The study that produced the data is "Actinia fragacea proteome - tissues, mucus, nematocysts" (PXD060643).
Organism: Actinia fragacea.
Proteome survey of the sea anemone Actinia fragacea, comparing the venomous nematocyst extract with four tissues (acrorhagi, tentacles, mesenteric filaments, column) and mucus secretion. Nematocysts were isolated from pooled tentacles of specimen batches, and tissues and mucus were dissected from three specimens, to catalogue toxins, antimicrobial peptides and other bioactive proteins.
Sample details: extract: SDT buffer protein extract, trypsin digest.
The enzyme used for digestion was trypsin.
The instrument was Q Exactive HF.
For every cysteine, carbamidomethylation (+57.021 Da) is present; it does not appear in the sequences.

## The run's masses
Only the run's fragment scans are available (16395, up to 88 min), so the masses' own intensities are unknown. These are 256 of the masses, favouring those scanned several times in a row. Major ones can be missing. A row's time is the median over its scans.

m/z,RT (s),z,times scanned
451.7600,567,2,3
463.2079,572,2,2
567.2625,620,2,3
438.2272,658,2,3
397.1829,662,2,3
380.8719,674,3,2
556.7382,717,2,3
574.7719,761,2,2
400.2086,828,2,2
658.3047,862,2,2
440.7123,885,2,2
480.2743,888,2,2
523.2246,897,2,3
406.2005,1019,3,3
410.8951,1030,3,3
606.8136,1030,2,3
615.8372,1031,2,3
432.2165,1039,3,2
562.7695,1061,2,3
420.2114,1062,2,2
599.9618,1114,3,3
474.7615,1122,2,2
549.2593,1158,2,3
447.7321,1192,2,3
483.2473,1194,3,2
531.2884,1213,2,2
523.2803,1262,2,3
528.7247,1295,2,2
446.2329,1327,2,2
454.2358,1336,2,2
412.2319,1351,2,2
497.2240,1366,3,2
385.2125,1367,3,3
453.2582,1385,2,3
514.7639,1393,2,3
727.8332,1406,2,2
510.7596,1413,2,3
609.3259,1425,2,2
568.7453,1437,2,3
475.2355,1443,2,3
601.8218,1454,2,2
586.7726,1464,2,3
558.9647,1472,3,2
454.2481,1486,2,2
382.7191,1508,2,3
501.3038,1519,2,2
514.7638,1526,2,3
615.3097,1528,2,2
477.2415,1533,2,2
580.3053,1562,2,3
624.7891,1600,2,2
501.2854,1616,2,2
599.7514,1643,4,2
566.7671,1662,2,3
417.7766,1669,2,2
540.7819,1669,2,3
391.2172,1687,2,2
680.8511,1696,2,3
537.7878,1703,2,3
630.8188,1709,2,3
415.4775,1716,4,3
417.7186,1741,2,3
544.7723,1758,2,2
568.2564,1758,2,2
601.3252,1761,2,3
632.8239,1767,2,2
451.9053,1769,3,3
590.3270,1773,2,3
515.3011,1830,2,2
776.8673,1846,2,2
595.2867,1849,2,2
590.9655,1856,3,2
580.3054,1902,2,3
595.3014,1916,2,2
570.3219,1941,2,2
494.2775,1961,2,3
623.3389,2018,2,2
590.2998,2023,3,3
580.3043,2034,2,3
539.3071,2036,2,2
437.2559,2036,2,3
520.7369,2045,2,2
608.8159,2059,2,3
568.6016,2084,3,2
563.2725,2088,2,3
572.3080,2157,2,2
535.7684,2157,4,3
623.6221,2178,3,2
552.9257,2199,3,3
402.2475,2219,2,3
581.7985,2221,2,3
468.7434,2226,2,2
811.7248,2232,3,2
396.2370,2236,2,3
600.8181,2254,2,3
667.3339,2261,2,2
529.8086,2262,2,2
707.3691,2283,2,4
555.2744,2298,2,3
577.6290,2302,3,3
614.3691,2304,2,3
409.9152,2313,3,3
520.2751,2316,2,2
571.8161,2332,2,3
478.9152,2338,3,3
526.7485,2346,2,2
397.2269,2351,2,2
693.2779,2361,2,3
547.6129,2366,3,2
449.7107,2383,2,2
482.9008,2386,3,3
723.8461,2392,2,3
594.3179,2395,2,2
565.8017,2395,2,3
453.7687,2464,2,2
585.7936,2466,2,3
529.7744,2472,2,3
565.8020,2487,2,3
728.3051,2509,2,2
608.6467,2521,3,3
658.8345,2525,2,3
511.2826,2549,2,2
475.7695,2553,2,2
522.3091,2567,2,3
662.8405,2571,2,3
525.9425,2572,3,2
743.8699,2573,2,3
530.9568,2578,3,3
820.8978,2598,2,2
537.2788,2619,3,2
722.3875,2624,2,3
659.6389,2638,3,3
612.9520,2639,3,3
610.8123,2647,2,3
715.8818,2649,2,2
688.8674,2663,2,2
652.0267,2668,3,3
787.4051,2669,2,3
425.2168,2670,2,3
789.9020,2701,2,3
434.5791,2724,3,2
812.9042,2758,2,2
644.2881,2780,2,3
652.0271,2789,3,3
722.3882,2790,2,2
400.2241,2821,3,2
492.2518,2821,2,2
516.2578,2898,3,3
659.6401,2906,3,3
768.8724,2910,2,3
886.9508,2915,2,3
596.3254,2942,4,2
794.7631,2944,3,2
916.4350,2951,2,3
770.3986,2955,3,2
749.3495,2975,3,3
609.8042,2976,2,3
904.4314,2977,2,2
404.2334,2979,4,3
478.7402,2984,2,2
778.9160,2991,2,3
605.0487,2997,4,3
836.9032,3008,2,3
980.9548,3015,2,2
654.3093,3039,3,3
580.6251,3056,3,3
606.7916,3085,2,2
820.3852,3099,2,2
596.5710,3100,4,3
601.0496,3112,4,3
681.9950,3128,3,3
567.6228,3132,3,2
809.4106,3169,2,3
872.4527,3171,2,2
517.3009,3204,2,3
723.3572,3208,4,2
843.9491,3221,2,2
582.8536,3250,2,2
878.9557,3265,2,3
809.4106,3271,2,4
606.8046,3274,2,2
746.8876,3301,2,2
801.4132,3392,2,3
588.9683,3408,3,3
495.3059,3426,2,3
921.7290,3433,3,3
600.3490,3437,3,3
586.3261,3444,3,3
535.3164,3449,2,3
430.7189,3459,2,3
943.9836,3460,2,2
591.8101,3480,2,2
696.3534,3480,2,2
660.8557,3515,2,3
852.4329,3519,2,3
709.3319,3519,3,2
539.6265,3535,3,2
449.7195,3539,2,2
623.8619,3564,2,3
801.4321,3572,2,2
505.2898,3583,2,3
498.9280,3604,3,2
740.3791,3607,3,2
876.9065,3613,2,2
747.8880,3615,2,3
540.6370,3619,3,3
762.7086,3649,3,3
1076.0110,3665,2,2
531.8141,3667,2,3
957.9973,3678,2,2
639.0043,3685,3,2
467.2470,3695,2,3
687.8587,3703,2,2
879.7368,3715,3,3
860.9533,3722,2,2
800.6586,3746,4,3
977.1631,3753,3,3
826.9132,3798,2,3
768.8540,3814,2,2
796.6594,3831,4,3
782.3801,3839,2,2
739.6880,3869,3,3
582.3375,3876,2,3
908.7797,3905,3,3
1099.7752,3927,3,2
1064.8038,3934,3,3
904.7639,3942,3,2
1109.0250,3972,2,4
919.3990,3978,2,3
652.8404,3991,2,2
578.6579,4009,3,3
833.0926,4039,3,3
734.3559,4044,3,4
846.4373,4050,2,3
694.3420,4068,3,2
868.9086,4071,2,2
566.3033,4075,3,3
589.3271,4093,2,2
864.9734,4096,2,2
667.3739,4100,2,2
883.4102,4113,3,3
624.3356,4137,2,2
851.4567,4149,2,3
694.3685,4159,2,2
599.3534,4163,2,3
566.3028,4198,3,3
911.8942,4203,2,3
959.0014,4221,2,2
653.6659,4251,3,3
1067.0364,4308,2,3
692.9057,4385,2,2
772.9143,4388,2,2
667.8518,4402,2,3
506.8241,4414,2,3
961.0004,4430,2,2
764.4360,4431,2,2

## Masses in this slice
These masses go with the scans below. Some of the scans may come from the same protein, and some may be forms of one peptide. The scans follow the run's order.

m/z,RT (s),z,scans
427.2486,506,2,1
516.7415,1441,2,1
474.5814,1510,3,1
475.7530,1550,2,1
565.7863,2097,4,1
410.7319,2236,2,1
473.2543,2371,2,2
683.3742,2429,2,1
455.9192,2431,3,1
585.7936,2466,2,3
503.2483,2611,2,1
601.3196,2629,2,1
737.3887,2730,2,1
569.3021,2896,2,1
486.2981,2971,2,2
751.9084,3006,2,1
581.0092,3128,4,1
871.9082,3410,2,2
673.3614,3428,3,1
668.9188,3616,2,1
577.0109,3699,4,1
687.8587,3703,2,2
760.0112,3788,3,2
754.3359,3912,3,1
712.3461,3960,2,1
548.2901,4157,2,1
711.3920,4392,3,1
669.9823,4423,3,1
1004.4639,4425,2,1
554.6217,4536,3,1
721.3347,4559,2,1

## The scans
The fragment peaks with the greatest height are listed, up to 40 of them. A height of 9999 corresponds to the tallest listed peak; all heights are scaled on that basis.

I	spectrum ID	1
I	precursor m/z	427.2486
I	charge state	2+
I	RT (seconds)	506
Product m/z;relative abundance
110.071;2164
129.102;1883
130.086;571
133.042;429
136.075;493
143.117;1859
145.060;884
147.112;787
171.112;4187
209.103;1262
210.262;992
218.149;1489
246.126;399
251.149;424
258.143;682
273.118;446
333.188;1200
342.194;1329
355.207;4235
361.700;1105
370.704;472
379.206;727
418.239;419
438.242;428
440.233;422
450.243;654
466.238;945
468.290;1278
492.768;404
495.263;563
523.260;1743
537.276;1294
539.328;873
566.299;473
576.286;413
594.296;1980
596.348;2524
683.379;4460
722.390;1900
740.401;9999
Annotation: 147.112: y_1 +K; 218.149: y_2 +A; 355.207: y_3 +H; 468.290: y_4 +I; 539.328: y_5 +A; 596.348: y_6 +G; 683.379: y_7 +S; 342.194: y_7^2; 740.401: y_8 +G; 370.704: y_8^2; 171.112: b_2 +LG; 258.143: b_3 +S; 129.102: y_1-H2O; 130.086: y_1-NH3; 333.188: y_7-H2O^2; 722.390: y_8-H2O; 361.700: y_8-H2O^2; 143.117: a_2; 418.239: precursor-H2O^2; 145.060: internal-GS; 209.103: internal-HA; 251.149: internal-IH; 273.118: internal-GSGA; 379.206: internal-GAIH; 110.071: imm. H
Proposed sequence: LGSGAIHAK
Match confidence: 0.99

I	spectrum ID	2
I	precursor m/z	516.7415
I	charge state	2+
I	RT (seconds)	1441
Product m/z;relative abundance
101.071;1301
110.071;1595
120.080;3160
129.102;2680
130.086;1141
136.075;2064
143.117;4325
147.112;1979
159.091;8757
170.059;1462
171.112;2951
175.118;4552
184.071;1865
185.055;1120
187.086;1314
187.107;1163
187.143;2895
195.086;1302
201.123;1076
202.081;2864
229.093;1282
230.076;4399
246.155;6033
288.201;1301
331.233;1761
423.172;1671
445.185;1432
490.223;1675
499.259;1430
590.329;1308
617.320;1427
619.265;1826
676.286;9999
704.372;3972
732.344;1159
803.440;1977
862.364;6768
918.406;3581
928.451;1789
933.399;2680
Annotation: 175.118: y_1 +R; 246.155: y_2 +A; 490.223: y_4 +ED; 619.265: y_5 +E; 676.286: y_6 +G; 862.364: y_7 +W; 933.399: y_8 +A; 171.112: b_2 +VA; 423.172: y_7-NH3^2; 143.117: a_2; 159.091: imm. W
Proposed sequence: VAWGEEDAR
Match confidence: 0.99

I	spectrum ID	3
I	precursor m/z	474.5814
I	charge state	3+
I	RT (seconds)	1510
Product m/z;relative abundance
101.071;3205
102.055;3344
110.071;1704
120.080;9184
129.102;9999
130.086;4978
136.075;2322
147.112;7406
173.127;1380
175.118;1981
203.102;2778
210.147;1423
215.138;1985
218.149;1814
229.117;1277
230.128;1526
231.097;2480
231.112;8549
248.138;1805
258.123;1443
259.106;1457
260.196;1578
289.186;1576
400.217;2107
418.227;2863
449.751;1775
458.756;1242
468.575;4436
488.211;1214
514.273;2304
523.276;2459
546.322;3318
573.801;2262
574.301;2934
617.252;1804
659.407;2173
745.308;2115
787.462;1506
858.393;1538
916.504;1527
Annotation: 147.112: y_1 +K; 218.149: y_2 +A; 289.186: y_3 +A; 418.227: y_4 +E; 546.322: y_5 +K; 659.407: y_6 +L; 787.462: y_7 +Q; 916.504: y_8 +E; 458.756: y_8^2; 523.276: y_9^2 +E; 573.801: y_10^2 +T; 129.102: y_1-H2O; 130.086: y_1-NH3; 400.217: y_4-H2O; 449.751: y_8-H2O^2; 514.273: y_9-H2O^2; 258.123: b_2-H2O; 259.106: b_2-NH3; 488.211: b_4-H2O; 617.252: b_5-H2O; 745.308: b_6-H2O; 858.393: b_7-H2O; 101.071: a_1; 248.138: a_2; 468.575: precursor-H2O^3; 203.102: internal-TE-CO; 231.097: internal-TE; 102.055: imm. E; 120.080: imm. F; 574.301: y_10^2+i
Proposed sequence: QFTEEQLKEAAK
Match confidence: 0.99

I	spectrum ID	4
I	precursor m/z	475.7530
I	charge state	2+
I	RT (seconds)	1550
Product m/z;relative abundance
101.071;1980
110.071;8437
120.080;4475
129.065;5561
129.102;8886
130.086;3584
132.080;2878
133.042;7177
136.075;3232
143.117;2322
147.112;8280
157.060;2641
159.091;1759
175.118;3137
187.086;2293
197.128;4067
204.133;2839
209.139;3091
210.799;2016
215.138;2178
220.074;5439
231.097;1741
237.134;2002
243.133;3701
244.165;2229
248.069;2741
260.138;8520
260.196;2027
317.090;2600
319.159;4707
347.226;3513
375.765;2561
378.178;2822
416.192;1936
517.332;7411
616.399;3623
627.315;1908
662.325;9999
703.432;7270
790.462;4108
Annotation: 147.112: y_1 +K; 260.196: y_2 +I; 347.226: y_3 +S; 517.332: y_5 +GL; 616.399: y_6 +V; 703.432: y_7 +S; 790.462: y_8 +S; 248.069: b_2 +CS; 129.102: y_1-H2O; 130.086: y_1-NH3; 317.090: b_3-H2O; 133.042: a_1; 220.074: a_2
Proposed sequence: CSSVGLSIK
Match confidence: 0.99

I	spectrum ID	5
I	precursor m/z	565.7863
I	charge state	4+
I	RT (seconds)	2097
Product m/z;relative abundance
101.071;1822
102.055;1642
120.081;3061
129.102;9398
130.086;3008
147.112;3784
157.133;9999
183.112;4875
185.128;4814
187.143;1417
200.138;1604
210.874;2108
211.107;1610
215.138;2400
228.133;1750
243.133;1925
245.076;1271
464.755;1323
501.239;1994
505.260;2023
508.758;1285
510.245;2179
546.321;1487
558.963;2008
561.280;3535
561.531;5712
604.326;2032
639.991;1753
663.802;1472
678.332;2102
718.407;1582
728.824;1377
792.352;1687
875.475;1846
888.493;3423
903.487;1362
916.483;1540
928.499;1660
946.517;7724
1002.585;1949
Annotation: 147.112: y_1 +K; 546.321: y_5; 558.963: y_14^3; 639.991: y_16^3 +EN; 678.332: y_17^3 +D; 228.133: b_2 +QV; 129.102: y_1-H2O; 130.086: y_1-NH3; 211.107: b_2-NH3; 663.802: b_11-H2O^2; 728.824: b_12-NH3^2; 792.352: b_13-H2O^2; 101.071: a_1; 200.138: a_2; 561.280: precursor-H2O^4; 561.531: precursor-NH3^4; 102.055: imm. E; 120.081: imm. F
Proposed sequence: QVDENPRQFTEEQLKEAAK
Match confidence: 0.90

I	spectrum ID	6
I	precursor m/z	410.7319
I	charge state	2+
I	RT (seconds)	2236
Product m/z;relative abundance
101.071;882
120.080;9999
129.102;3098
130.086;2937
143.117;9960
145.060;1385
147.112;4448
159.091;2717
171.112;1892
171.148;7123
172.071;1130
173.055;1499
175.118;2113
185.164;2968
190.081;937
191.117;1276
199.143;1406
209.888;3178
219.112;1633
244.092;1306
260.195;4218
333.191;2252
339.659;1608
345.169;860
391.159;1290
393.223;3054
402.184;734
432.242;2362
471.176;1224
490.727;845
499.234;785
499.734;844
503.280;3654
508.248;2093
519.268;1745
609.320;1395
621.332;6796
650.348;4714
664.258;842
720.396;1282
Annotation: 147.112: y_1 +K; 260.195: y_2 +L; 432.242: y_4 +GD; 503.280: y_5 +A; 650.348: y_6 +F; 171.112: b_2 +GL; 129.102: y_1-H2O; 130.086: y_1-NH3; 143.117: a_2; 145.060: internal-GD-CO; 173.055: internal-GD; 191.117: internal-FA-CO; 219.112: internal-FA; 244.092: internal-AGD; 391.159: internal-FAGD; 120.080: imm. F
Proposed sequence: GLFAGDLK
Match confidence: 0.90

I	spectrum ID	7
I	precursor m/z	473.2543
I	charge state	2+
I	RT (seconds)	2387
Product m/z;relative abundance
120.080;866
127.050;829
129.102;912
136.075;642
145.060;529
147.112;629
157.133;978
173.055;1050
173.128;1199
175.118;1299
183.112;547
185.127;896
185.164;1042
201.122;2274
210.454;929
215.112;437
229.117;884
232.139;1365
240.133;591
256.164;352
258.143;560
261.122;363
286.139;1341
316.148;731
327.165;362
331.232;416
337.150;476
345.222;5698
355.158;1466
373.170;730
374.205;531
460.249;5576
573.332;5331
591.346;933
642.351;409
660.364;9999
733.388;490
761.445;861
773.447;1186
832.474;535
Annotation: 175.118: y_1 +R; 232.139: y_2 +G; 345.222: y_3 +I; 460.249: y_4 +D; 573.332: y_5 +I; 660.364: y_6 +S; 773.447: y_7 +L; 173.055: b_2 +GD; 286.139: b_3 +L; 373.170: b_4 +S; 215.112: y_2-NH3; 642.351: y_6-H2O; 355.158: b_4-H2O; 145.060: a_2; 258.143: a_3; 173.128: internal-LS-CO; 183.112: internal-LS-H2O; 201.122: internal-LS; 229.117: internal-DL; 316.148: internal-DLS
Proposed sequence: GDLSIDIGR
Match confidence: 0.99

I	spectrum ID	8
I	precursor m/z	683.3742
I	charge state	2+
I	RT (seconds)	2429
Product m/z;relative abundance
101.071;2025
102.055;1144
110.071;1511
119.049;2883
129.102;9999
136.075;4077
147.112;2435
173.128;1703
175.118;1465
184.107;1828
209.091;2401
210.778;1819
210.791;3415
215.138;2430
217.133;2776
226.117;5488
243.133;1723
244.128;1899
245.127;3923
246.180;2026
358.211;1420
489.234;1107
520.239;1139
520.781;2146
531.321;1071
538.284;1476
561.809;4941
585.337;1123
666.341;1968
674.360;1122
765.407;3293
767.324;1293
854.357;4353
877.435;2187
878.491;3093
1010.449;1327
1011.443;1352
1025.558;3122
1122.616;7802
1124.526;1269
Annotation: 147.112: y_1 +K; 246.180: y_2 +V; 538.284: y_4 +YE; 666.341: y_5 +Q; 765.407: y_6 +V; 878.491: y_7 +I; 1025.558: y_8 +F; 1122.616: y_9 +P; 561.809: y_9^2; 244.128: b_2 +DK; 129.102: y_1-H2O; 226.117: b_2-H2O; 674.360: precursor-H2O^2; 217.133: internal-PF-CO; 245.127: internal-PF; 358.211: internal-PFI; 520.239: internal-VQYE; 585.337: internal-PFIVQ; 101.071: imm. Q; 102.055: imm. E; 136.075: imm. Y
Proposed sequence: DKPFIVQYEVK
Match confidence: 0.99

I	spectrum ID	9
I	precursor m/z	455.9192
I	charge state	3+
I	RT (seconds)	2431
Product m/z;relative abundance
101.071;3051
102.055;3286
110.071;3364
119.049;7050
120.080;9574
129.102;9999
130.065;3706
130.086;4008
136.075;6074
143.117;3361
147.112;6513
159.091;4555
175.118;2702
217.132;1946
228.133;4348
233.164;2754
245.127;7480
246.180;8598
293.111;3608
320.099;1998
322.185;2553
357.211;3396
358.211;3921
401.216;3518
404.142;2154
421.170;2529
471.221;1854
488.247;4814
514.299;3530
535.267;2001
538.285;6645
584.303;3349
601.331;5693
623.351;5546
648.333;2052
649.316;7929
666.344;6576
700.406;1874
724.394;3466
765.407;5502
The same neutral mass as scan 8, in a different charge state and at about the same time. The peaks in common include scan 8's y_1, y_2, y_4, y_5 and y_6.
Annotation: 147.112: y_1 +K; 246.180: y_2 +V; 538.285: y_4 +YE; 666.344: y_5 +Q; 765.407: y_6 +V; 488.247: b_4; 601.331: b_5 +I; 700.406: b_6 +V; 129.102: y_1-H2O; 130.086: y_1-NH3; 357.211: y_3-H2O; 648.333: y_5-H2O; 649.316: y_5-NH3; 471.221: b_4-NH3; 584.303: b_5-NH3; 217.132: internal-PF-CO; 228.133: internal-VQ; 245.127: internal-PF; 293.111: internal-YE; 358.211: internal-PFI; 421.170: internal-QYE; 101.071: imm. Q; 102.055: imm. E; 120.080: imm. F; 136.075: imm. Y
Proposed sequence: DKPFIVQYEVK
Match confidence: 0.99

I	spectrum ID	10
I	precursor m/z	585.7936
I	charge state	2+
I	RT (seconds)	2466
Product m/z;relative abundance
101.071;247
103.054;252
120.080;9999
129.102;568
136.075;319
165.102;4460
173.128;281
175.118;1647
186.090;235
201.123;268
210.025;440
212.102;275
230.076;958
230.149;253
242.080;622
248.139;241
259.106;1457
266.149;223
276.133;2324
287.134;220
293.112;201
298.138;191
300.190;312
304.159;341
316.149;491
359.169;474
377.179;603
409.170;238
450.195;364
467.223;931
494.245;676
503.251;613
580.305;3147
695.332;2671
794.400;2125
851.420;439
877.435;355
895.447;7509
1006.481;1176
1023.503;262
Annotation: 175.118: y_1 +R; 304.159: y_2 +E; 467.223: y_3 +Y; 580.305: y_4 +L; 695.332: y_5 +D; 794.400: y_6 +V; 895.447: y_7 +T; 1023.503: y_8 +Q; 276.133: b_2 +FQ; 377.179: b_3 +T; 287.134: y_2-NH3; 450.195: y_3-NH3; 877.435: y_7-H2O; 1006.481: y_8-NH3; 503.251: y_8-H2O^2; 259.106: b_2-NH3; 359.169: b_3-H2O; 248.139: a_2; 173.128: internal-TV-CO; 201.123: internal-TV; 293.112: internal-YE; 298.138: internal-TVD-H2O; 316.149: internal-TVD; 101.071: imm. Q; 120.080: imm. F; 136.075: imm. Y
Proposed sequence: FQTVDLYER
Match confidence: 0.99

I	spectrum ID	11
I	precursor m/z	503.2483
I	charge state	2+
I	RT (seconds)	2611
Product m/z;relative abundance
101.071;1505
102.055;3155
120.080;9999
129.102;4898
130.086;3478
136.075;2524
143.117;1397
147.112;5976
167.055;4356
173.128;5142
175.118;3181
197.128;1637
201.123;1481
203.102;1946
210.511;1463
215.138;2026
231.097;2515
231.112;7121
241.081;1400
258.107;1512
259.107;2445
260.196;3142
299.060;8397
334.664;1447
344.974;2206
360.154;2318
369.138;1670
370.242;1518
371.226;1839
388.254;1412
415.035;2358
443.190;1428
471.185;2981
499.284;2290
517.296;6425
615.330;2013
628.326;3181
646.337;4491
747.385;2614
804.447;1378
Annotation: 147.112: y_1 +K; 260.196: y_2 +L; 388.254: y_3 +Q; 517.296: y_4 +E; 646.337: y_5 +E; 747.385: y_6 +T; 259.107: b_2 +(-17.03)-QF; 360.154: b_3 +T; 129.102: y_1-H2O; 130.086: y_1-NH3; 370.242: y_3-H2O; 371.226: y_3-NH3; 499.284: y_4-H2O; 628.326: y_5-H2O; 471.185: b_4-H2O; 231.112: a_2; 203.102: internal-TE-CO; 231.097: internal-TE; 258.107: internal-EQ; 101.071: imm. Q; 102.055: imm. E; 120.080: imm. F
Proposed sequence: (-17.03)-QFTEEQLK
Match confidence: 0.99

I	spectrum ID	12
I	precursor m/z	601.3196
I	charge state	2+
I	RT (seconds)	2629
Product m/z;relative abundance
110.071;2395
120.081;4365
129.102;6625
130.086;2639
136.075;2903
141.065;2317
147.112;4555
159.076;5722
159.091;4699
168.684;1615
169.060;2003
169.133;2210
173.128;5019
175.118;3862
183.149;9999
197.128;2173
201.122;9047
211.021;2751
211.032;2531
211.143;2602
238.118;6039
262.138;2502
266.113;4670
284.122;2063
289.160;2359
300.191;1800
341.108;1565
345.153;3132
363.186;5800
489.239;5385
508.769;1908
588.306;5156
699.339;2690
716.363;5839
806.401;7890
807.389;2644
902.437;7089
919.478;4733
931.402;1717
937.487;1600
Annotation: 175.118: y_1 +R; 289.160: y_2 +N; 489.239: y_4 +AE; 588.306: y_5 +V; 716.363: y_6 +Q; 902.437: y_7 +W; 201.122: b_2 +SL; 300.191: b_3 +V; 699.339: y_6-NH3; 173.128: a_2; 159.091: imm. W
Proposed sequence: SLVWQVAENR
Match confidence: 0.99

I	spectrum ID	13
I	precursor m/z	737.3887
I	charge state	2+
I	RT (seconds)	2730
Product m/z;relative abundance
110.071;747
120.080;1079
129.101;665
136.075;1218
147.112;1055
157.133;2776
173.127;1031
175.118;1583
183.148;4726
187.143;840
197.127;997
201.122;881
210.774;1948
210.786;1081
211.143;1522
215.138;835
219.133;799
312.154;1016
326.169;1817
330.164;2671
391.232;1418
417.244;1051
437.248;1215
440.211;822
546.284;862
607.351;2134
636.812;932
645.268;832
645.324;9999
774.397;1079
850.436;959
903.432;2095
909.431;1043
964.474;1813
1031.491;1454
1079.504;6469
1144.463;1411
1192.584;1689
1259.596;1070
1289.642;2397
Annotation: 175.118: y_1 +R; 437.248: y_3 +YV; 607.351: y_5 +GI; 850.436: y_7 +NE; 964.474: y_8 +N; 1079.504: y_9 +D; 1192.584: y_10 +L; 1289.642: y_11 +P; 645.324: y_11^2; 636.812: y_11-NH3^2; 157.133: a_2; 183.148: internal-IP-CO; 211.143: internal-IP; 326.169: internal-PLD; 440.211: internal-PLDN; 136.075: imm. Y
Proposed sequence: AIPLDNNEGIYVR
Match confidence: 0.99

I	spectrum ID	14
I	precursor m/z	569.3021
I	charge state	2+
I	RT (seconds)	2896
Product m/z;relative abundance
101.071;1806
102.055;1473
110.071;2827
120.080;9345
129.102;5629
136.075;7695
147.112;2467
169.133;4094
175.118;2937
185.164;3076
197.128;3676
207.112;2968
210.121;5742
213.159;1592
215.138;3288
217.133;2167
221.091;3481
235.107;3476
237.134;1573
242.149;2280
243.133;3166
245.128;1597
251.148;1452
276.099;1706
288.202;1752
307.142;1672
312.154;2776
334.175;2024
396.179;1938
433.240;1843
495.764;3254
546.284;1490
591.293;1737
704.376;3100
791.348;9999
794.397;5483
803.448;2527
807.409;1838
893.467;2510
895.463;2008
Annotation: none
Proposed sequence: no confident match

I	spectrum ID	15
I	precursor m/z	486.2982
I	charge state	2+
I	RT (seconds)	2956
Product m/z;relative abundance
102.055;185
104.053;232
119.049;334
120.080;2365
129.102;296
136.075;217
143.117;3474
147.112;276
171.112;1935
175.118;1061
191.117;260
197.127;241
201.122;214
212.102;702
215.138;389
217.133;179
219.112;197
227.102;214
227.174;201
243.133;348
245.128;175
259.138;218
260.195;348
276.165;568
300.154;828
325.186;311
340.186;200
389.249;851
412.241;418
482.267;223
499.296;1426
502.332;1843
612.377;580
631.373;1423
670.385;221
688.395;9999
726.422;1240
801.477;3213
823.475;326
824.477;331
Annotation: 175.118: y_1 +R; 276.165: y_2 +T; 389.249: y_3 +I; 502.332: y_4 +I; 631.373: y_5 +E; 688.395: y_6 +G; 801.477: y_7 +I; 171.112: b_2 +GL; 259.138: y_2-NH3; 670.385: y_6-H2O; 143.117: a_2; 197.127: internal-IT-H2O; 215.138: internal-IT; 227.174: internal-LI; 243.133: internal-EI; 300.154: internal-IGE; 102.055: imm. E
Proposed sequence: GLIGEIITR
Match confidence: 0.99

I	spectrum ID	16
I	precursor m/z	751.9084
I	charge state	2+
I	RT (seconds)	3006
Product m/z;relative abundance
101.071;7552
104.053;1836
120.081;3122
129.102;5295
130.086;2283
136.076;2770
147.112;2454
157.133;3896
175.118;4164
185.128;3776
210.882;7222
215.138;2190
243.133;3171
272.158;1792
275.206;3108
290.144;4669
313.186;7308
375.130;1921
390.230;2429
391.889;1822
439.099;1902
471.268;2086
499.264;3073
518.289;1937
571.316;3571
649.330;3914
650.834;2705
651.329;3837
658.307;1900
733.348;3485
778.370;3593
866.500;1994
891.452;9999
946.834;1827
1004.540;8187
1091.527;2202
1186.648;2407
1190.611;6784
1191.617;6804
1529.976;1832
Annotation: 147.112: y_1 +K; 275.206: y_2 +K; 390.230: y_3 +D; 518.289: y_5 +GA; 649.330: y_6 +M; 778.370: y_7 +E; 891.452: y_8 +L; 1004.540: y_9 +L; 1190.611: y_10 +W; 185.128: b_2 +IA; 313.186: b_3 +Q; 499.264: b_4 +W; 129.102: y_1-H2O; 130.086: y_1-NH3; 650.834: y_11-H2O^2; 651.329: y_11-NH3^2; 157.133: a_2; 471.268: a_4; 215.138: internal-LE-CO; 243.133: internal-LE; 375.130: internal-MGAD; 101.071: imm. Q; 104.053: imm. M; 1191.617: y_10+i
Proposed sequence: IAQWLLEMGADKK
Match confidence: 0.99

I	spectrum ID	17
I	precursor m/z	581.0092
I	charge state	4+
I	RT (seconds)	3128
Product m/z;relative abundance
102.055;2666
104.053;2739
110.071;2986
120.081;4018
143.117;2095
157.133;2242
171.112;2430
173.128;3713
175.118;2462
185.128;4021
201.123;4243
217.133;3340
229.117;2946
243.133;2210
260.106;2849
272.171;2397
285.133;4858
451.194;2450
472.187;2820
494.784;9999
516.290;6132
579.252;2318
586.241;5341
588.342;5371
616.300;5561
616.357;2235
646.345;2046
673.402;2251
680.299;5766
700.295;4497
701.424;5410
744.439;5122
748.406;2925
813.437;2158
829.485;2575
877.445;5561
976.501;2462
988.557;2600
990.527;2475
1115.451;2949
Annotation: 175.118: y_1 +R; 451.194: y_3 +EM(+15.99); 579.252: y_4 +Q; 680.299: y_5 +T; 285.133: b_2 +FH; 472.187: b_8^2; 586.241: b_10^2 +ID; 700.295: b_12^2 +LD; 616.300: y_5-CH4SO; 102.055: imm. E; 104.053: imm. M; 110.071: imm. H; 120.081: imm. F
Proposed sequence: FHFGDHSDIDLDEITQEM(+15.99)R
Match confidence: 0.90

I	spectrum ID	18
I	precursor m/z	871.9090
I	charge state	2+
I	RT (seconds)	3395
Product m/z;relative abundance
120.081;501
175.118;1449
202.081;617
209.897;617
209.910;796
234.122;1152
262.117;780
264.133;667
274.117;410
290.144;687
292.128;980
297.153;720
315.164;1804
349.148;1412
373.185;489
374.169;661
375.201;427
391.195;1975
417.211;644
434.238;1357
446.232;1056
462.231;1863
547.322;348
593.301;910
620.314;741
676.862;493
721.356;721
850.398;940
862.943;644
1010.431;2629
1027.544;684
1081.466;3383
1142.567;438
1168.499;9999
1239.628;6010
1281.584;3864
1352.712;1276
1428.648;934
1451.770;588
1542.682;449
Annotation: 175.118: y_1 +R; 290.144: y_2 +D; 446.232: y_4 +GV; 593.301: y_5 +F; 721.356: y_6 +Q; 850.398: y_7 +E; 1010.431: y_8 +C; 1081.466: y_9 +A; 1168.499: y_10 +S; 1281.584: y_11 +L; 1428.648: y_12 +F; 1542.682: y_13 +N; 315.164: b_3 +ISN; 462.231: b_4 +F; 297.153: b_3-H2O; 434.238: a_4; 202.081: internal-SN; 234.122: internal-NF-CO; 262.117: internal-NF; 349.148: internal-SNF; 375.201: internal-NFL; 120.081: imm. F
Proposed sequence: ISNFLSACEQFGVDR
Match confidence: 0.99

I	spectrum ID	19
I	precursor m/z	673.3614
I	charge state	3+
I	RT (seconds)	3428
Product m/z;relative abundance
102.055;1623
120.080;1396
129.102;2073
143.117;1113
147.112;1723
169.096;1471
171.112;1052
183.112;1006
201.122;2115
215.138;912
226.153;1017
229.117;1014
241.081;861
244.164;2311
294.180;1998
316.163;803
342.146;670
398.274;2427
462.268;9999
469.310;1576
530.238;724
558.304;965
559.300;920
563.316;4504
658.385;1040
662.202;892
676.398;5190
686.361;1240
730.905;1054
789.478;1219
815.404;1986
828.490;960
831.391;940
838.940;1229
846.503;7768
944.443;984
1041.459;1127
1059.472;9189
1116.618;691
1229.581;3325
Annotation: 147.112: y_1 +K; 294.180: y_2 +F; 183.112: y_3^2 +A; 462.268: y_4 +P; 563.316: y_5 +T; 676.398: y_6 +L; 789.478: y_7 +L; 846.503: y_8 +G; 398.274: b_4; 558.304: b_5 +C; 686.361: b_6 +Q; 815.404: b_7 +E; 944.443: b_8 +E; 1059.472: b_9 +D; 530.238: b_9^2; 1229.581: b_11 +IG; 129.102: y_1-H2O; 658.385: y_6-H2O; 828.490: y_8-H2O; 169.096: b_2-NH3; 1041.459: b_9-H2O; 143.117: internal-GL-CO; 171.112: internal-GL; 201.122: internal-DI-CO; 215.138: internal-LT; 229.117: internal-DI; 316.163: internal-PAF; 102.055: imm. E; 120.080: imm. F
Proposed sequence: KGLVCQEEDIGLLTPAFK
Match confidence: 0.99

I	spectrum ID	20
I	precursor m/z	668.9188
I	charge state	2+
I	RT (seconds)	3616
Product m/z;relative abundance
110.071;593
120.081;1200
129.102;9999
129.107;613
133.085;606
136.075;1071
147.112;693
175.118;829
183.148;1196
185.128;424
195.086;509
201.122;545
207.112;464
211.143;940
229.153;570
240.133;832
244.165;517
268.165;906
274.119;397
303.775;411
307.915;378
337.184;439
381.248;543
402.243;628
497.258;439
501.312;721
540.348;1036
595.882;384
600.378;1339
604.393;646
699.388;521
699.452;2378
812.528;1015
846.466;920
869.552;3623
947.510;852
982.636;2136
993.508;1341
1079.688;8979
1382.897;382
Annotation: 175.118: y_1 +R; 402.243: y_4 +GLG; 501.312: y_5 +V; 600.378: y_6 +V; 699.452: y_7 +V; 812.528: y_8 +I; 869.552: y_9 +G; 982.636: y_10 +L; 1079.688: y_11 +P; 540.348: y_11^2; 604.393: y_12^2 +K; 595.882: y_12-NH3^2; 240.133: b_2-H2O; 337.184: b_3-H2O; 183.148: internal-PL-CO; 211.143: internal-PL; 268.165: internal-PLG; 381.248: internal-PLGI
Proposed sequence: (+42.01)-SKPLGIVVVGLGR
Match confidence: 0.99

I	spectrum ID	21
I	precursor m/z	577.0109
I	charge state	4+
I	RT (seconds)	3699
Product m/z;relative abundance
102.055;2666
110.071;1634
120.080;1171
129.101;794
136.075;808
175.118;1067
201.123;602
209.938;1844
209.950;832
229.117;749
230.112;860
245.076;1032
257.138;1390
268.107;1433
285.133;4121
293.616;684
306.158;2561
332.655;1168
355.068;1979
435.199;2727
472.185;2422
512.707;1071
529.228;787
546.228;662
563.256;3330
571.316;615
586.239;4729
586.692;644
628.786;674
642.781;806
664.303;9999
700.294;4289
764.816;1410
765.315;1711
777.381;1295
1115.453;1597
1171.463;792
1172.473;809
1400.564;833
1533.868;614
Relative to scan 17, this peptide measures about 15.99 Da lighter. Recurring here: scan 17's b_2, b_8^2, b_10^2, b_12^2 and y_1. Moved by the same mass: scan 17's y_3 to 435.199, y_4 to 563.256, y_5 to 664.303.
Annotation: 175.118: y_1 +R; 306.158: y_2 +M; 435.199: y_3 +E; 563.256: y_4 +Q; 664.303: y_5 +T; 332.655: y_5^2; 777.381: y_6 +I; 285.133: b_2 +FH; 472.185: b_8^2; 1171.463: b_10 +ID; 586.239: b_10^2; 642.781: b_11^2 +L; 700.294: b_12^2 +D; 764.816: b_13^2 +E; 546.228: y_4-NH3; 257.138: a_2; 201.123: internal-DI-CO; 229.117: internal-DI; 230.112: internal-TQ; 245.076: internal-DE; 102.055: imm. E; 110.071: imm. H; 120.080: imm. F; 765.315: b_13^2+i; 1172.473: b_10+i
Proposed sequence: FHFGDHSDIDLDEITQEMR
Match confidence: 0.99

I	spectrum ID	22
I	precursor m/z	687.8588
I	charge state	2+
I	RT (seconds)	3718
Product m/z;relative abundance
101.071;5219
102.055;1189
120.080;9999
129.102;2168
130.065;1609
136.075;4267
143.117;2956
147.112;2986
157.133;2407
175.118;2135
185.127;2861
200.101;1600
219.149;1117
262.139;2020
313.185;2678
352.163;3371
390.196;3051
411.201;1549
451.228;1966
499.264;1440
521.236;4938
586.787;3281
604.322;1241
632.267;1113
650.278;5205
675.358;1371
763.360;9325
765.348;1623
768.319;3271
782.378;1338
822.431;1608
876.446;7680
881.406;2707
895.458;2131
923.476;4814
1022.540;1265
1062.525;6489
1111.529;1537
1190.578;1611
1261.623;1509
Against scan 16, the neutral mass is about 128.10 Da lighter. Recurring here: that scan's b_2, b_3, b_4 and y_1. Moved by the same mass: that scan's y_5 to 390.196 (y_4 here), y_6 to 521.236 (y_5 here), y_7 to 650.278 (y_6 here), y_8 to 763.360 (y_7 here), y_9 to 876.446 (y_8 here).
Annotation: 147.112: y_1 +K; 262.139: y_2 +D; 390.196: y_4 +GA; 521.236: y_5 +M; 650.278: y_6 +E; 763.360: y_7 +L; 876.446: y_8 +L; 1062.525: y_9 +W; 1190.578: y_10 +Q; 1261.623: y_11 +A; 185.127: b_2 +IA; 313.185: b_3 +Q; 499.264: b_4 +W; 129.102: y_1-H2O; 632.267: y_6-H2O; 586.787: y_10-H2O^2; 157.133: a_2; 200.101: internal-AQ; 101.071: imm. Q; 102.055: imm. E
Proposed sequence: IAQWLLEMGADK
Match confidence: 0.99

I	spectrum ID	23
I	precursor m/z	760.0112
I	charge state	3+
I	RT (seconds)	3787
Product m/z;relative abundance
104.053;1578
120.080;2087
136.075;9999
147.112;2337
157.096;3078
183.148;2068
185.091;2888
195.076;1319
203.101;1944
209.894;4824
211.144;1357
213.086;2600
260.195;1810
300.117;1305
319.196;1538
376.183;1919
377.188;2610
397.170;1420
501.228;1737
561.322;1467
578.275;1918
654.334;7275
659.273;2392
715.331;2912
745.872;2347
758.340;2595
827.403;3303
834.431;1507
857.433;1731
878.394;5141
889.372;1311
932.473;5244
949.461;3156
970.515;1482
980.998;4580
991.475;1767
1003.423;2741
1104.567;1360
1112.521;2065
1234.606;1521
Annotation: 147.112: y_1 +K; 319.196: y_3 +TA; 561.322: y_5 +LE; 834.431: y_7 +CI; 949.461: y_8 +D; 1112.521: y_9 +Y; 659.273: b_6; 758.340: b_7 +V; 889.372: b_8 +M; 1003.423: b_9 +N; 104.053: imm. M; 120.080: imm. F; 136.075: imm. Y
Proposed sequence: SFSHEAVMNYYDCILETAK
Match confidence: 0.99

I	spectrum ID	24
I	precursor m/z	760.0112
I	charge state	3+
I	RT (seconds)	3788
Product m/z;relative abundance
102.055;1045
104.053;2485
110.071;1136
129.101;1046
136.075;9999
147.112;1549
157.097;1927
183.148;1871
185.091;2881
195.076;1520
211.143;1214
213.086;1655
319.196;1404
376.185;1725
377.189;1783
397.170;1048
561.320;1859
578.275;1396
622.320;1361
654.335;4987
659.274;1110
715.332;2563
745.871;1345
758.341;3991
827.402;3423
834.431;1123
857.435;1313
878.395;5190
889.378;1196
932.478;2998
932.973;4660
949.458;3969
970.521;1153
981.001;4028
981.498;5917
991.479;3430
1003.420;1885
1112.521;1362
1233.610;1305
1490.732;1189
Same precursor as scan 23 and at about the same time. The peaks in common include scan 23's b_8, b_9, y_1, y_3, y_5, y_7, y_8 and y_9.
Annotation: 147.112: y_1 +K; 319.196: y_3 +TA; 561.320: y_5 +LE; 834.431: y_7 +CI; 949.458: y_8 +D; 1112.521: y_9 +Y; 659.274: b_6; 758.341: b_7 +V; 889.378: b_8 +M; 1003.420: b_9 +N; 129.101: y_1-H2O; 102.055: imm. E; 104.053: imm. M; 110.071: imm. H; 136.075: imm. Y
Proposed sequence: SFSHEAVMNYYDCILETAK
Match confidence: 0.99

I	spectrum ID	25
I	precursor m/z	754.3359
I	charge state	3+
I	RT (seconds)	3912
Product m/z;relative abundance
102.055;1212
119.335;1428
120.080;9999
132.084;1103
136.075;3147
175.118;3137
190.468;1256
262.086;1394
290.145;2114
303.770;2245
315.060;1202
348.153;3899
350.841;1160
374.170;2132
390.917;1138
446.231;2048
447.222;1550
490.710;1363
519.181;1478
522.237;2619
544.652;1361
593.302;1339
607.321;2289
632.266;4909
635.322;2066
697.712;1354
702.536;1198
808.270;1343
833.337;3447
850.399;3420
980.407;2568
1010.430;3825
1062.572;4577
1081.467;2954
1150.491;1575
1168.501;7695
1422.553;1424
Relative to scan 18, the neutral mass is about 518.18 Da heavier. Shared peaks include scan 18's y_1, y_2, y_4, y_5, y_7, y_8, y_9 and y_10. Moved by the same mass: that scan's b_3 to 833.337 (b_7 here), b_4 to 980.407 (b_8 here).
Annotation: 175.118: y_1 +R; 290.145: y_2 +D; 446.231: y_4 +GV; 593.302: y_5 +F; 850.399: y_7 +EQ; 1010.430: y_8 +C; 1081.467: y_9 +A; 1168.501: y_10 +S; 519.181: b_4; 632.266: b_5 +I; 833.337: b_7 +SN; 980.407: b_8 +F; 1150.491: y_10-H2O; 102.055: imm. E; 120.080: imm. F
Proposed sequence: M(+15.99)QENISNFLSACEQFGVDR
Match confidence: 0.99

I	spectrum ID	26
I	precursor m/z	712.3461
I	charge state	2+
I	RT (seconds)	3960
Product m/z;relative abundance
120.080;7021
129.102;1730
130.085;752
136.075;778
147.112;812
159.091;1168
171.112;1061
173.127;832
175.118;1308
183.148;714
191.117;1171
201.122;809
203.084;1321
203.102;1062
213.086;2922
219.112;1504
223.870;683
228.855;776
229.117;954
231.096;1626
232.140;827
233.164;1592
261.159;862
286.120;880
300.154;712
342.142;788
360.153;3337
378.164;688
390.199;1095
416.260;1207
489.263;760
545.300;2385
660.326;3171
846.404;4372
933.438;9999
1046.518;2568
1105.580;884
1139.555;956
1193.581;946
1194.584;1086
Annotation: 175.118: y_1 +R; 232.140: y_2 +G; 416.260: y_4 +AL; 545.300: y_5 +E; 660.326: y_6 +D; 846.404: y_7 +W; 933.438: y_8 +S; 1046.518: y_9 +L; 1193.581: y_10 +F; 231.096: b_2 +ET; 378.164: b_3 +F; 213.086: b_2-H2O; 360.153: b_3-H2O; 203.102: a_2; 171.112: internal-LG; 173.127: internal-LS-CO; 201.122: internal-LS; 233.164: internal-FL-CO; 261.159: internal-FL; 120.080: imm. F; 159.091: imm. W; 1194.584: y_10+i
Proposed sequence: ETFLSWDEALGR
Match confidence: 0.99

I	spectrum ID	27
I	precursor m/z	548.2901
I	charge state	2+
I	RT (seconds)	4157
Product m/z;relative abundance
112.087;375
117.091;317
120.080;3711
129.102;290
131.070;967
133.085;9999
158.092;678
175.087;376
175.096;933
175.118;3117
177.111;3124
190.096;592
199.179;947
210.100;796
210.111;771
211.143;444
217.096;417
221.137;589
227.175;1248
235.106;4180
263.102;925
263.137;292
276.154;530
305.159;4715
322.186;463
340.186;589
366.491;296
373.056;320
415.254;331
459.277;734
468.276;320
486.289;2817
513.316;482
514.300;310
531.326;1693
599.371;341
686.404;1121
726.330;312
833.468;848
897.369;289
Annotation: 276.154: y_2 +EK; 486.289: y_4 +PL; 599.371: y_5 +L; 686.404: y_6 +S; 833.468: y_7 +F; 263.102: b_2 +DF; 129.102: y_1-H2O; 468.276: y_4-H2O; 235.106: a_2; 340.186: internal-PLE; 120.080: imm. F
Proposed sequence: DFFSLPLEK
Match confidence: 0.99

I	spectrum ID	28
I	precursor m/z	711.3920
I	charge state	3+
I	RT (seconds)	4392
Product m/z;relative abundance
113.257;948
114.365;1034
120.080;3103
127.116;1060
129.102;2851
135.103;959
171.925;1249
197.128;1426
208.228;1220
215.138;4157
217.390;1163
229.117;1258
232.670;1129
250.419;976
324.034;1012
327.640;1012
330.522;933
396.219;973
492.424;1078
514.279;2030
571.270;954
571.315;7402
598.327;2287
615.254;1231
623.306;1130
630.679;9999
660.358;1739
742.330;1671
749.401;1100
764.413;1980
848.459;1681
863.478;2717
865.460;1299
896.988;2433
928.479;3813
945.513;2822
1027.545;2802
Annotation: 571.315: y_5; 928.479: y_9; 1027.545: y_10 +V; 514.279: y_10^2; 749.401: y_14^2; 848.459: y_16^2 +VV; 896.988: y_17^2 +P; 598.327: y_17^3; 945.513: y_18^2 +P; 630.679: y_18^3; 764.413: b_7; 215.138: a_2
Proposed sequence: ELPPVVEELVVGGKDPLADR
Match confidence: 0.90

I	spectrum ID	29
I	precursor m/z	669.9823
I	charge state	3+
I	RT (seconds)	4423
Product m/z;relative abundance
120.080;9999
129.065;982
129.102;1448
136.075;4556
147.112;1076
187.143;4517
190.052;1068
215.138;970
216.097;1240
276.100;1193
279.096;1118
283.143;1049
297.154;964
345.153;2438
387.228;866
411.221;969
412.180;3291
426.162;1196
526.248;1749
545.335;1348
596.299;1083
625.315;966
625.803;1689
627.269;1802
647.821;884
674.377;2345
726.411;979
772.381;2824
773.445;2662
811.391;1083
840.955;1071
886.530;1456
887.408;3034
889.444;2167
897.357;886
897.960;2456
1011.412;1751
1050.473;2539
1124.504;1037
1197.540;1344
Annotation: 147.112: y_1 +K; 411.221: y_3 +TY; 526.248: y_4 +D; 625.315: y_5 +V; 772.381: y_6 +F; 887.408: y_7 +D; 1050.473: y_8 +Y; 1197.540: y_9 +F; 216.097: b_2 +TN; 627.269: b_6; 811.391: b_8 +LA; 129.102: y_1-H2O; 279.096: internal-YD; 297.154: internal-PAQ; 412.180: internal-PAQD; 426.162: internal-FYD; 596.299: internal-PAQDLA; 120.080: imm. F; 136.075: imm. Y
Proposed sequence: TNPAQDLAFYDFVDTYK
Match confidence: 0.99

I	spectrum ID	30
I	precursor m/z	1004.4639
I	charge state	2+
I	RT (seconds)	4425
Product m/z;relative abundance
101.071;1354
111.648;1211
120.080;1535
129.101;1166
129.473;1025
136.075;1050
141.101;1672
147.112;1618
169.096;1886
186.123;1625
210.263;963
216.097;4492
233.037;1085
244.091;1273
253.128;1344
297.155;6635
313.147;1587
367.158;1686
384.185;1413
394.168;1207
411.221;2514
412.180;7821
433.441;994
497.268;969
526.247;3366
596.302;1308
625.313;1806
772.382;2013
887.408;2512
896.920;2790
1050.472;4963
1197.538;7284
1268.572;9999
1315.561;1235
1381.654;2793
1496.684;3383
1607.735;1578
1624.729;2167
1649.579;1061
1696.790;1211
Same neutral mass as scan 29, in a different charge state and at about the same time. Shared peaks include that scan's y_1, y_3, y_4, y_5, y_6, y_7, y_8 and y_9.
Annotation: 147.112: y_1 +K; 411.221: y_3 +TY; 526.247: y_4 +D; 625.313: y_5 +V; 772.382: y_6 +F; 887.408: y_7 +D; 1050.472: y_8 +Y; 1197.538: y_9 +F; 1268.572: y_10 +A; 1381.654: y_11 +L; 1496.684: y_12 +D; 1624.729: y_13 +Q; 896.920: y_15^2 +PA; 216.097: b_2 +TN; 313.147: b_3 +P; 384.185: b_4 +A; 129.101: y_1-H2O; 367.158: b_4-NH3; 141.101: internal-PA-CO; 169.096: internal-PA; 244.091: internal-QD; 297.155: internal-PAQ; 412.180: internal-PAQD; 596.302: internal-PAQDLA; 101.071: imm. Q; 120.080: imm. F; 136.075: imm. Y
Proposed sequence: TNPAQDLAFYDFVDTYK
Match confidence: 0.90

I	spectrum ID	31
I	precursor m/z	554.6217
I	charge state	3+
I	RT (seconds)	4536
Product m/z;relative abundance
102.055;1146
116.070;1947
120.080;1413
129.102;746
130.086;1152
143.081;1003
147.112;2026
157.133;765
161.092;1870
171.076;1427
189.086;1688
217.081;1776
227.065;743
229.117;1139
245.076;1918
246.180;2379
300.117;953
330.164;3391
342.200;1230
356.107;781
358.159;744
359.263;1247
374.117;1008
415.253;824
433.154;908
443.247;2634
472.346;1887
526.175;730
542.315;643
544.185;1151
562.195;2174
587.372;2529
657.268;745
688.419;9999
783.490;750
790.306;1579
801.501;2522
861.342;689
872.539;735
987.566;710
Annotation: 147.112: y_1 +K; 246.180: y_2 +V; 359.263: y_3 +L; 472.346: y_4 +L; 587.372: y_5 +D; 688.419: y_6 +T; 801.501: y_7 +L; 872.539: y_8 +A; 987.566: y_9 +D; 189.086: b_2 +ST; 433.154: b_4 +ED; 562.195: b_5 +E; 790.306: b_7 +LD; 861.342: b_8 +A; 129.102: y_1-H2O; 130.086: y_1-NH3; 783.490: y_7-H2O; 542.315: y_10-NH3^2; 171.076: b_2-H2O; 300.117: b_3-H2O; 544.185: b_5-H2O; 657.268: b_6-H2O; 161.092: a_2; 217.081: internal-TD; 227.065: internal-ED-H2O; 229.117: internal-LD; 245.076: internal-ED; 330.164: internal-LTD; 342.200: internal-DLL; 356.107: internal-EDE-H2O; 358.159: internal-DEL; 374.117: internal-EDE; 443.247: internal-LTDL; 102.055: imm. E
Proposed sequence: STEDELDALTDLLVK
Match confidence: 0.99

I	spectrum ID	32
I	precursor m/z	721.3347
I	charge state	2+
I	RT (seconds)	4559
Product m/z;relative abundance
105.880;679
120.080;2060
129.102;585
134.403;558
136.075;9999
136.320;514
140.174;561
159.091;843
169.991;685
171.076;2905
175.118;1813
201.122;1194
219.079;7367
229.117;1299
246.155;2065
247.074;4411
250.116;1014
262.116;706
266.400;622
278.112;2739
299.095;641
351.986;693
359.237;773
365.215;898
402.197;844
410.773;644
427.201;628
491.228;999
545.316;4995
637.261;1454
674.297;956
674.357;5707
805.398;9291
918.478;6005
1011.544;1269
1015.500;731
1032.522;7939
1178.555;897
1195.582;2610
Annotation: 175.118: y_1 +R; 246.155: y_2 +A; 359.237: y_3 +I; 545.316: y_4 +W; 674.357: y_5 +E; 805.398: y_6 +M; 918.478: y_7 +L; 1032.522: y_8 +N; 1195.582: y_9 +Y; 247.074: b_2 +DM; 637.261: b_5 +YNL; 1015.500: y_8-NH3; 1178.555: y_9-NH3; 219.079: a_2; 250.116: internal-YN-CO; 278.112: internal-YN; 136.075: imm. Y; 159.091: imm. W
Proposed sequence: DMYNLMEWIAR
Match confidence: 0.99

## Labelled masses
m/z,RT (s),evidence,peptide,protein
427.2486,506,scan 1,LGSGAIHAK,Actin-depolymerizing factor 3-like (A0A6P8HLX2)
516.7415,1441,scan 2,VAWGEEDAR,Myophilin-like isoform X1 (A0A6P8IMJ4)
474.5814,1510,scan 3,QFTEEQLKEAAK,Myophilin-like isoform X1 (A0A6P8IMJ4)
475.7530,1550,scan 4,CSSVGLSIK,dCMP deaminase (A0A6P8H1R2)
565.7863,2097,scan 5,QVDENPRQFTEEQLKEAAK,Myophilin-like isoform X1 (A0A6P8IMJ4)
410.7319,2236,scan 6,GLFAGDLK,Biliverdin reductase A-like (A0A6P8HCP8)
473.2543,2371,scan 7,GDLSIDIGR,Nucleoside diphosphate kinase (A0A6P8IAB7)
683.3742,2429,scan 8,DKPFIVQYEVK,Calnexin-like (A0A6P8HHA9)
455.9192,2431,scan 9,DKPFIVQYEVK,Calnexin-like (A0A6P8HHA9)
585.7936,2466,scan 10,FQTVDLYER,Myophilin-like isoform X1 (A0A6P8IMJ4)
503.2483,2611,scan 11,(-17.03)-QFTEEQLK,Myophilin-like isoform X1 (A0A6P8IMJ4)
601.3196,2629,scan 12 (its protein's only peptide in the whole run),SLVWQVAENR,ornithine carbamoyltransferase (A0A6P8ISF1) (rests on one peptide)
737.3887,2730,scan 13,AIPLDNNEGIYVR,Major vault protein (A0A6P8HMK9)
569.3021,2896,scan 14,unlabelled,-
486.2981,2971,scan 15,GLIGEIITR,Nucleoside diphosphate kinase (A0A6P8IAB7)
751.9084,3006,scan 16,IAQWLLEMGADKK,Myotrophin-like (A0A6P8J7P5)
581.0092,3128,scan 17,FHFGDHSDIDLDEITQEM(+15.99)R,Actin-depolymerizing factor 3-like (A0A6P8HLX2)
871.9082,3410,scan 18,ISNFLSACEQFGVDR,Myophilin-like isoform X1 (A0A6P8IMJ4)
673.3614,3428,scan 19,KGLVCQEEDIGLLTPAFK,Biliverdin reductase A-like (A0A6P8HCP8)
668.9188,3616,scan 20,(+42.01)-SKPLGIVVVGLGR,Biliverdin reductase A-like (A0A6P8HCP8)
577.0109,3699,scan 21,FHFGDHSDIDLDEITQEMR,Actin-depolymerizing factor 3-like (A0A6P8HLX2)
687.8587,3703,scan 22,IAQWLLEMGADK,Myotrophin-like (A0A6P8J7P5)
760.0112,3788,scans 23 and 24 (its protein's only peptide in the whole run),SFSHEAVMNYYDCILETAK,Cytochrome P450 20A1-like (A0A6P8J5B6) (rests on one peptide)
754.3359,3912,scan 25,M(+15.99)QENISNFLSACEQFGVDR,Myophilin-like isoform X1 (A0A6P8IMJ4)
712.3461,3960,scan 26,ETFLSWDEALGR,Biliverdin reductase A-like (A0A6P8HCP8)
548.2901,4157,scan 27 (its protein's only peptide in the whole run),DFFSLPLEK,Probable iron/ascorbate oxidoreductase DDB_G0283291 (A0A6P8IKR2) (rests on one peptide)
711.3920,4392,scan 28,ELPPVVEELVVGGKDPLADR,Major vault protein (A0A6P8HMK9)
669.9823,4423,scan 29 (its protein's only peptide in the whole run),TNPAQDLAFYDFVDTYK,tRNA wybutosine-synthesizing protein 5-like (A0A6P8IL35) (rests on one peptide)
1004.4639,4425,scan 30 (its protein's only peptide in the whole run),TNPAQDLAFYDFVDTYK,tRNA wybutosine-synthesizing protein 5-like (A0A6P8IL35) (rests on one peptide)
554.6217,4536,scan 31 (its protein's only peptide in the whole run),STEDELDALTDLLVK,Zyxin (A0A6P8H1K7) (rests on one peptide)
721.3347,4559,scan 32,DMYNLMEWIAR,a variant or close relative of dCMP deaminase (A0A6P8H1R2)

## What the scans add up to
- Scans 1, 17 and 21: 2 peptides of Actin-depolymerizing factor 3-like (LOC116290673, A0A6P8HLX2, Actinia tenebrosa). These scans cover residues 113-140 of its 144 residues.
- Scans 2, 3, 5, 10, 11, 18 and 25: 7 peptides of Myophilin-like isoform X1 (LOC116302598, A0A6P8IMJ4, Actinia tenebrosa). These scans cover residues 42-50, 89-107, 111-119 and 150-168 of its 171 residues.
- Scans 4 and 32: 2 peptides of dCMP deaminase (LOC116286849, A0A6P8H1R2, Actinia tenebrosa) or of its close relatives.
- Scans 6, 19, 20 and 26: 4 peptides of Biliverdin reductase A-like (LOC116290024, A0A6P8HCP8, Actinia tenebrosa). These scans cover residues 2-14, 49-60, 112-129 and 266-273 of its 313 residues.
- Scans 7 and 15: 2 peptides of Nucleoside diphosphate kinase (LOC116297553, A0A6P8IAB7, Actinia tenebrosa). These scans cover residues 214-222 and 301-309 of its 347 residues.
- Scans 13 and 28: 2 peptides of Major vault protein (LOC116290889, A0A6P8HMK9, Actinia tenebrosa). These scans cover residues 407-419 and 446-465 of its 873 residues.
- Scans 16 and 22: 2 peptides of Myotrophin-like (LOC116307112, A0A6P8J7P5, Actinia tenebrosa). These scans cover residues 82-94 of its 117 residues.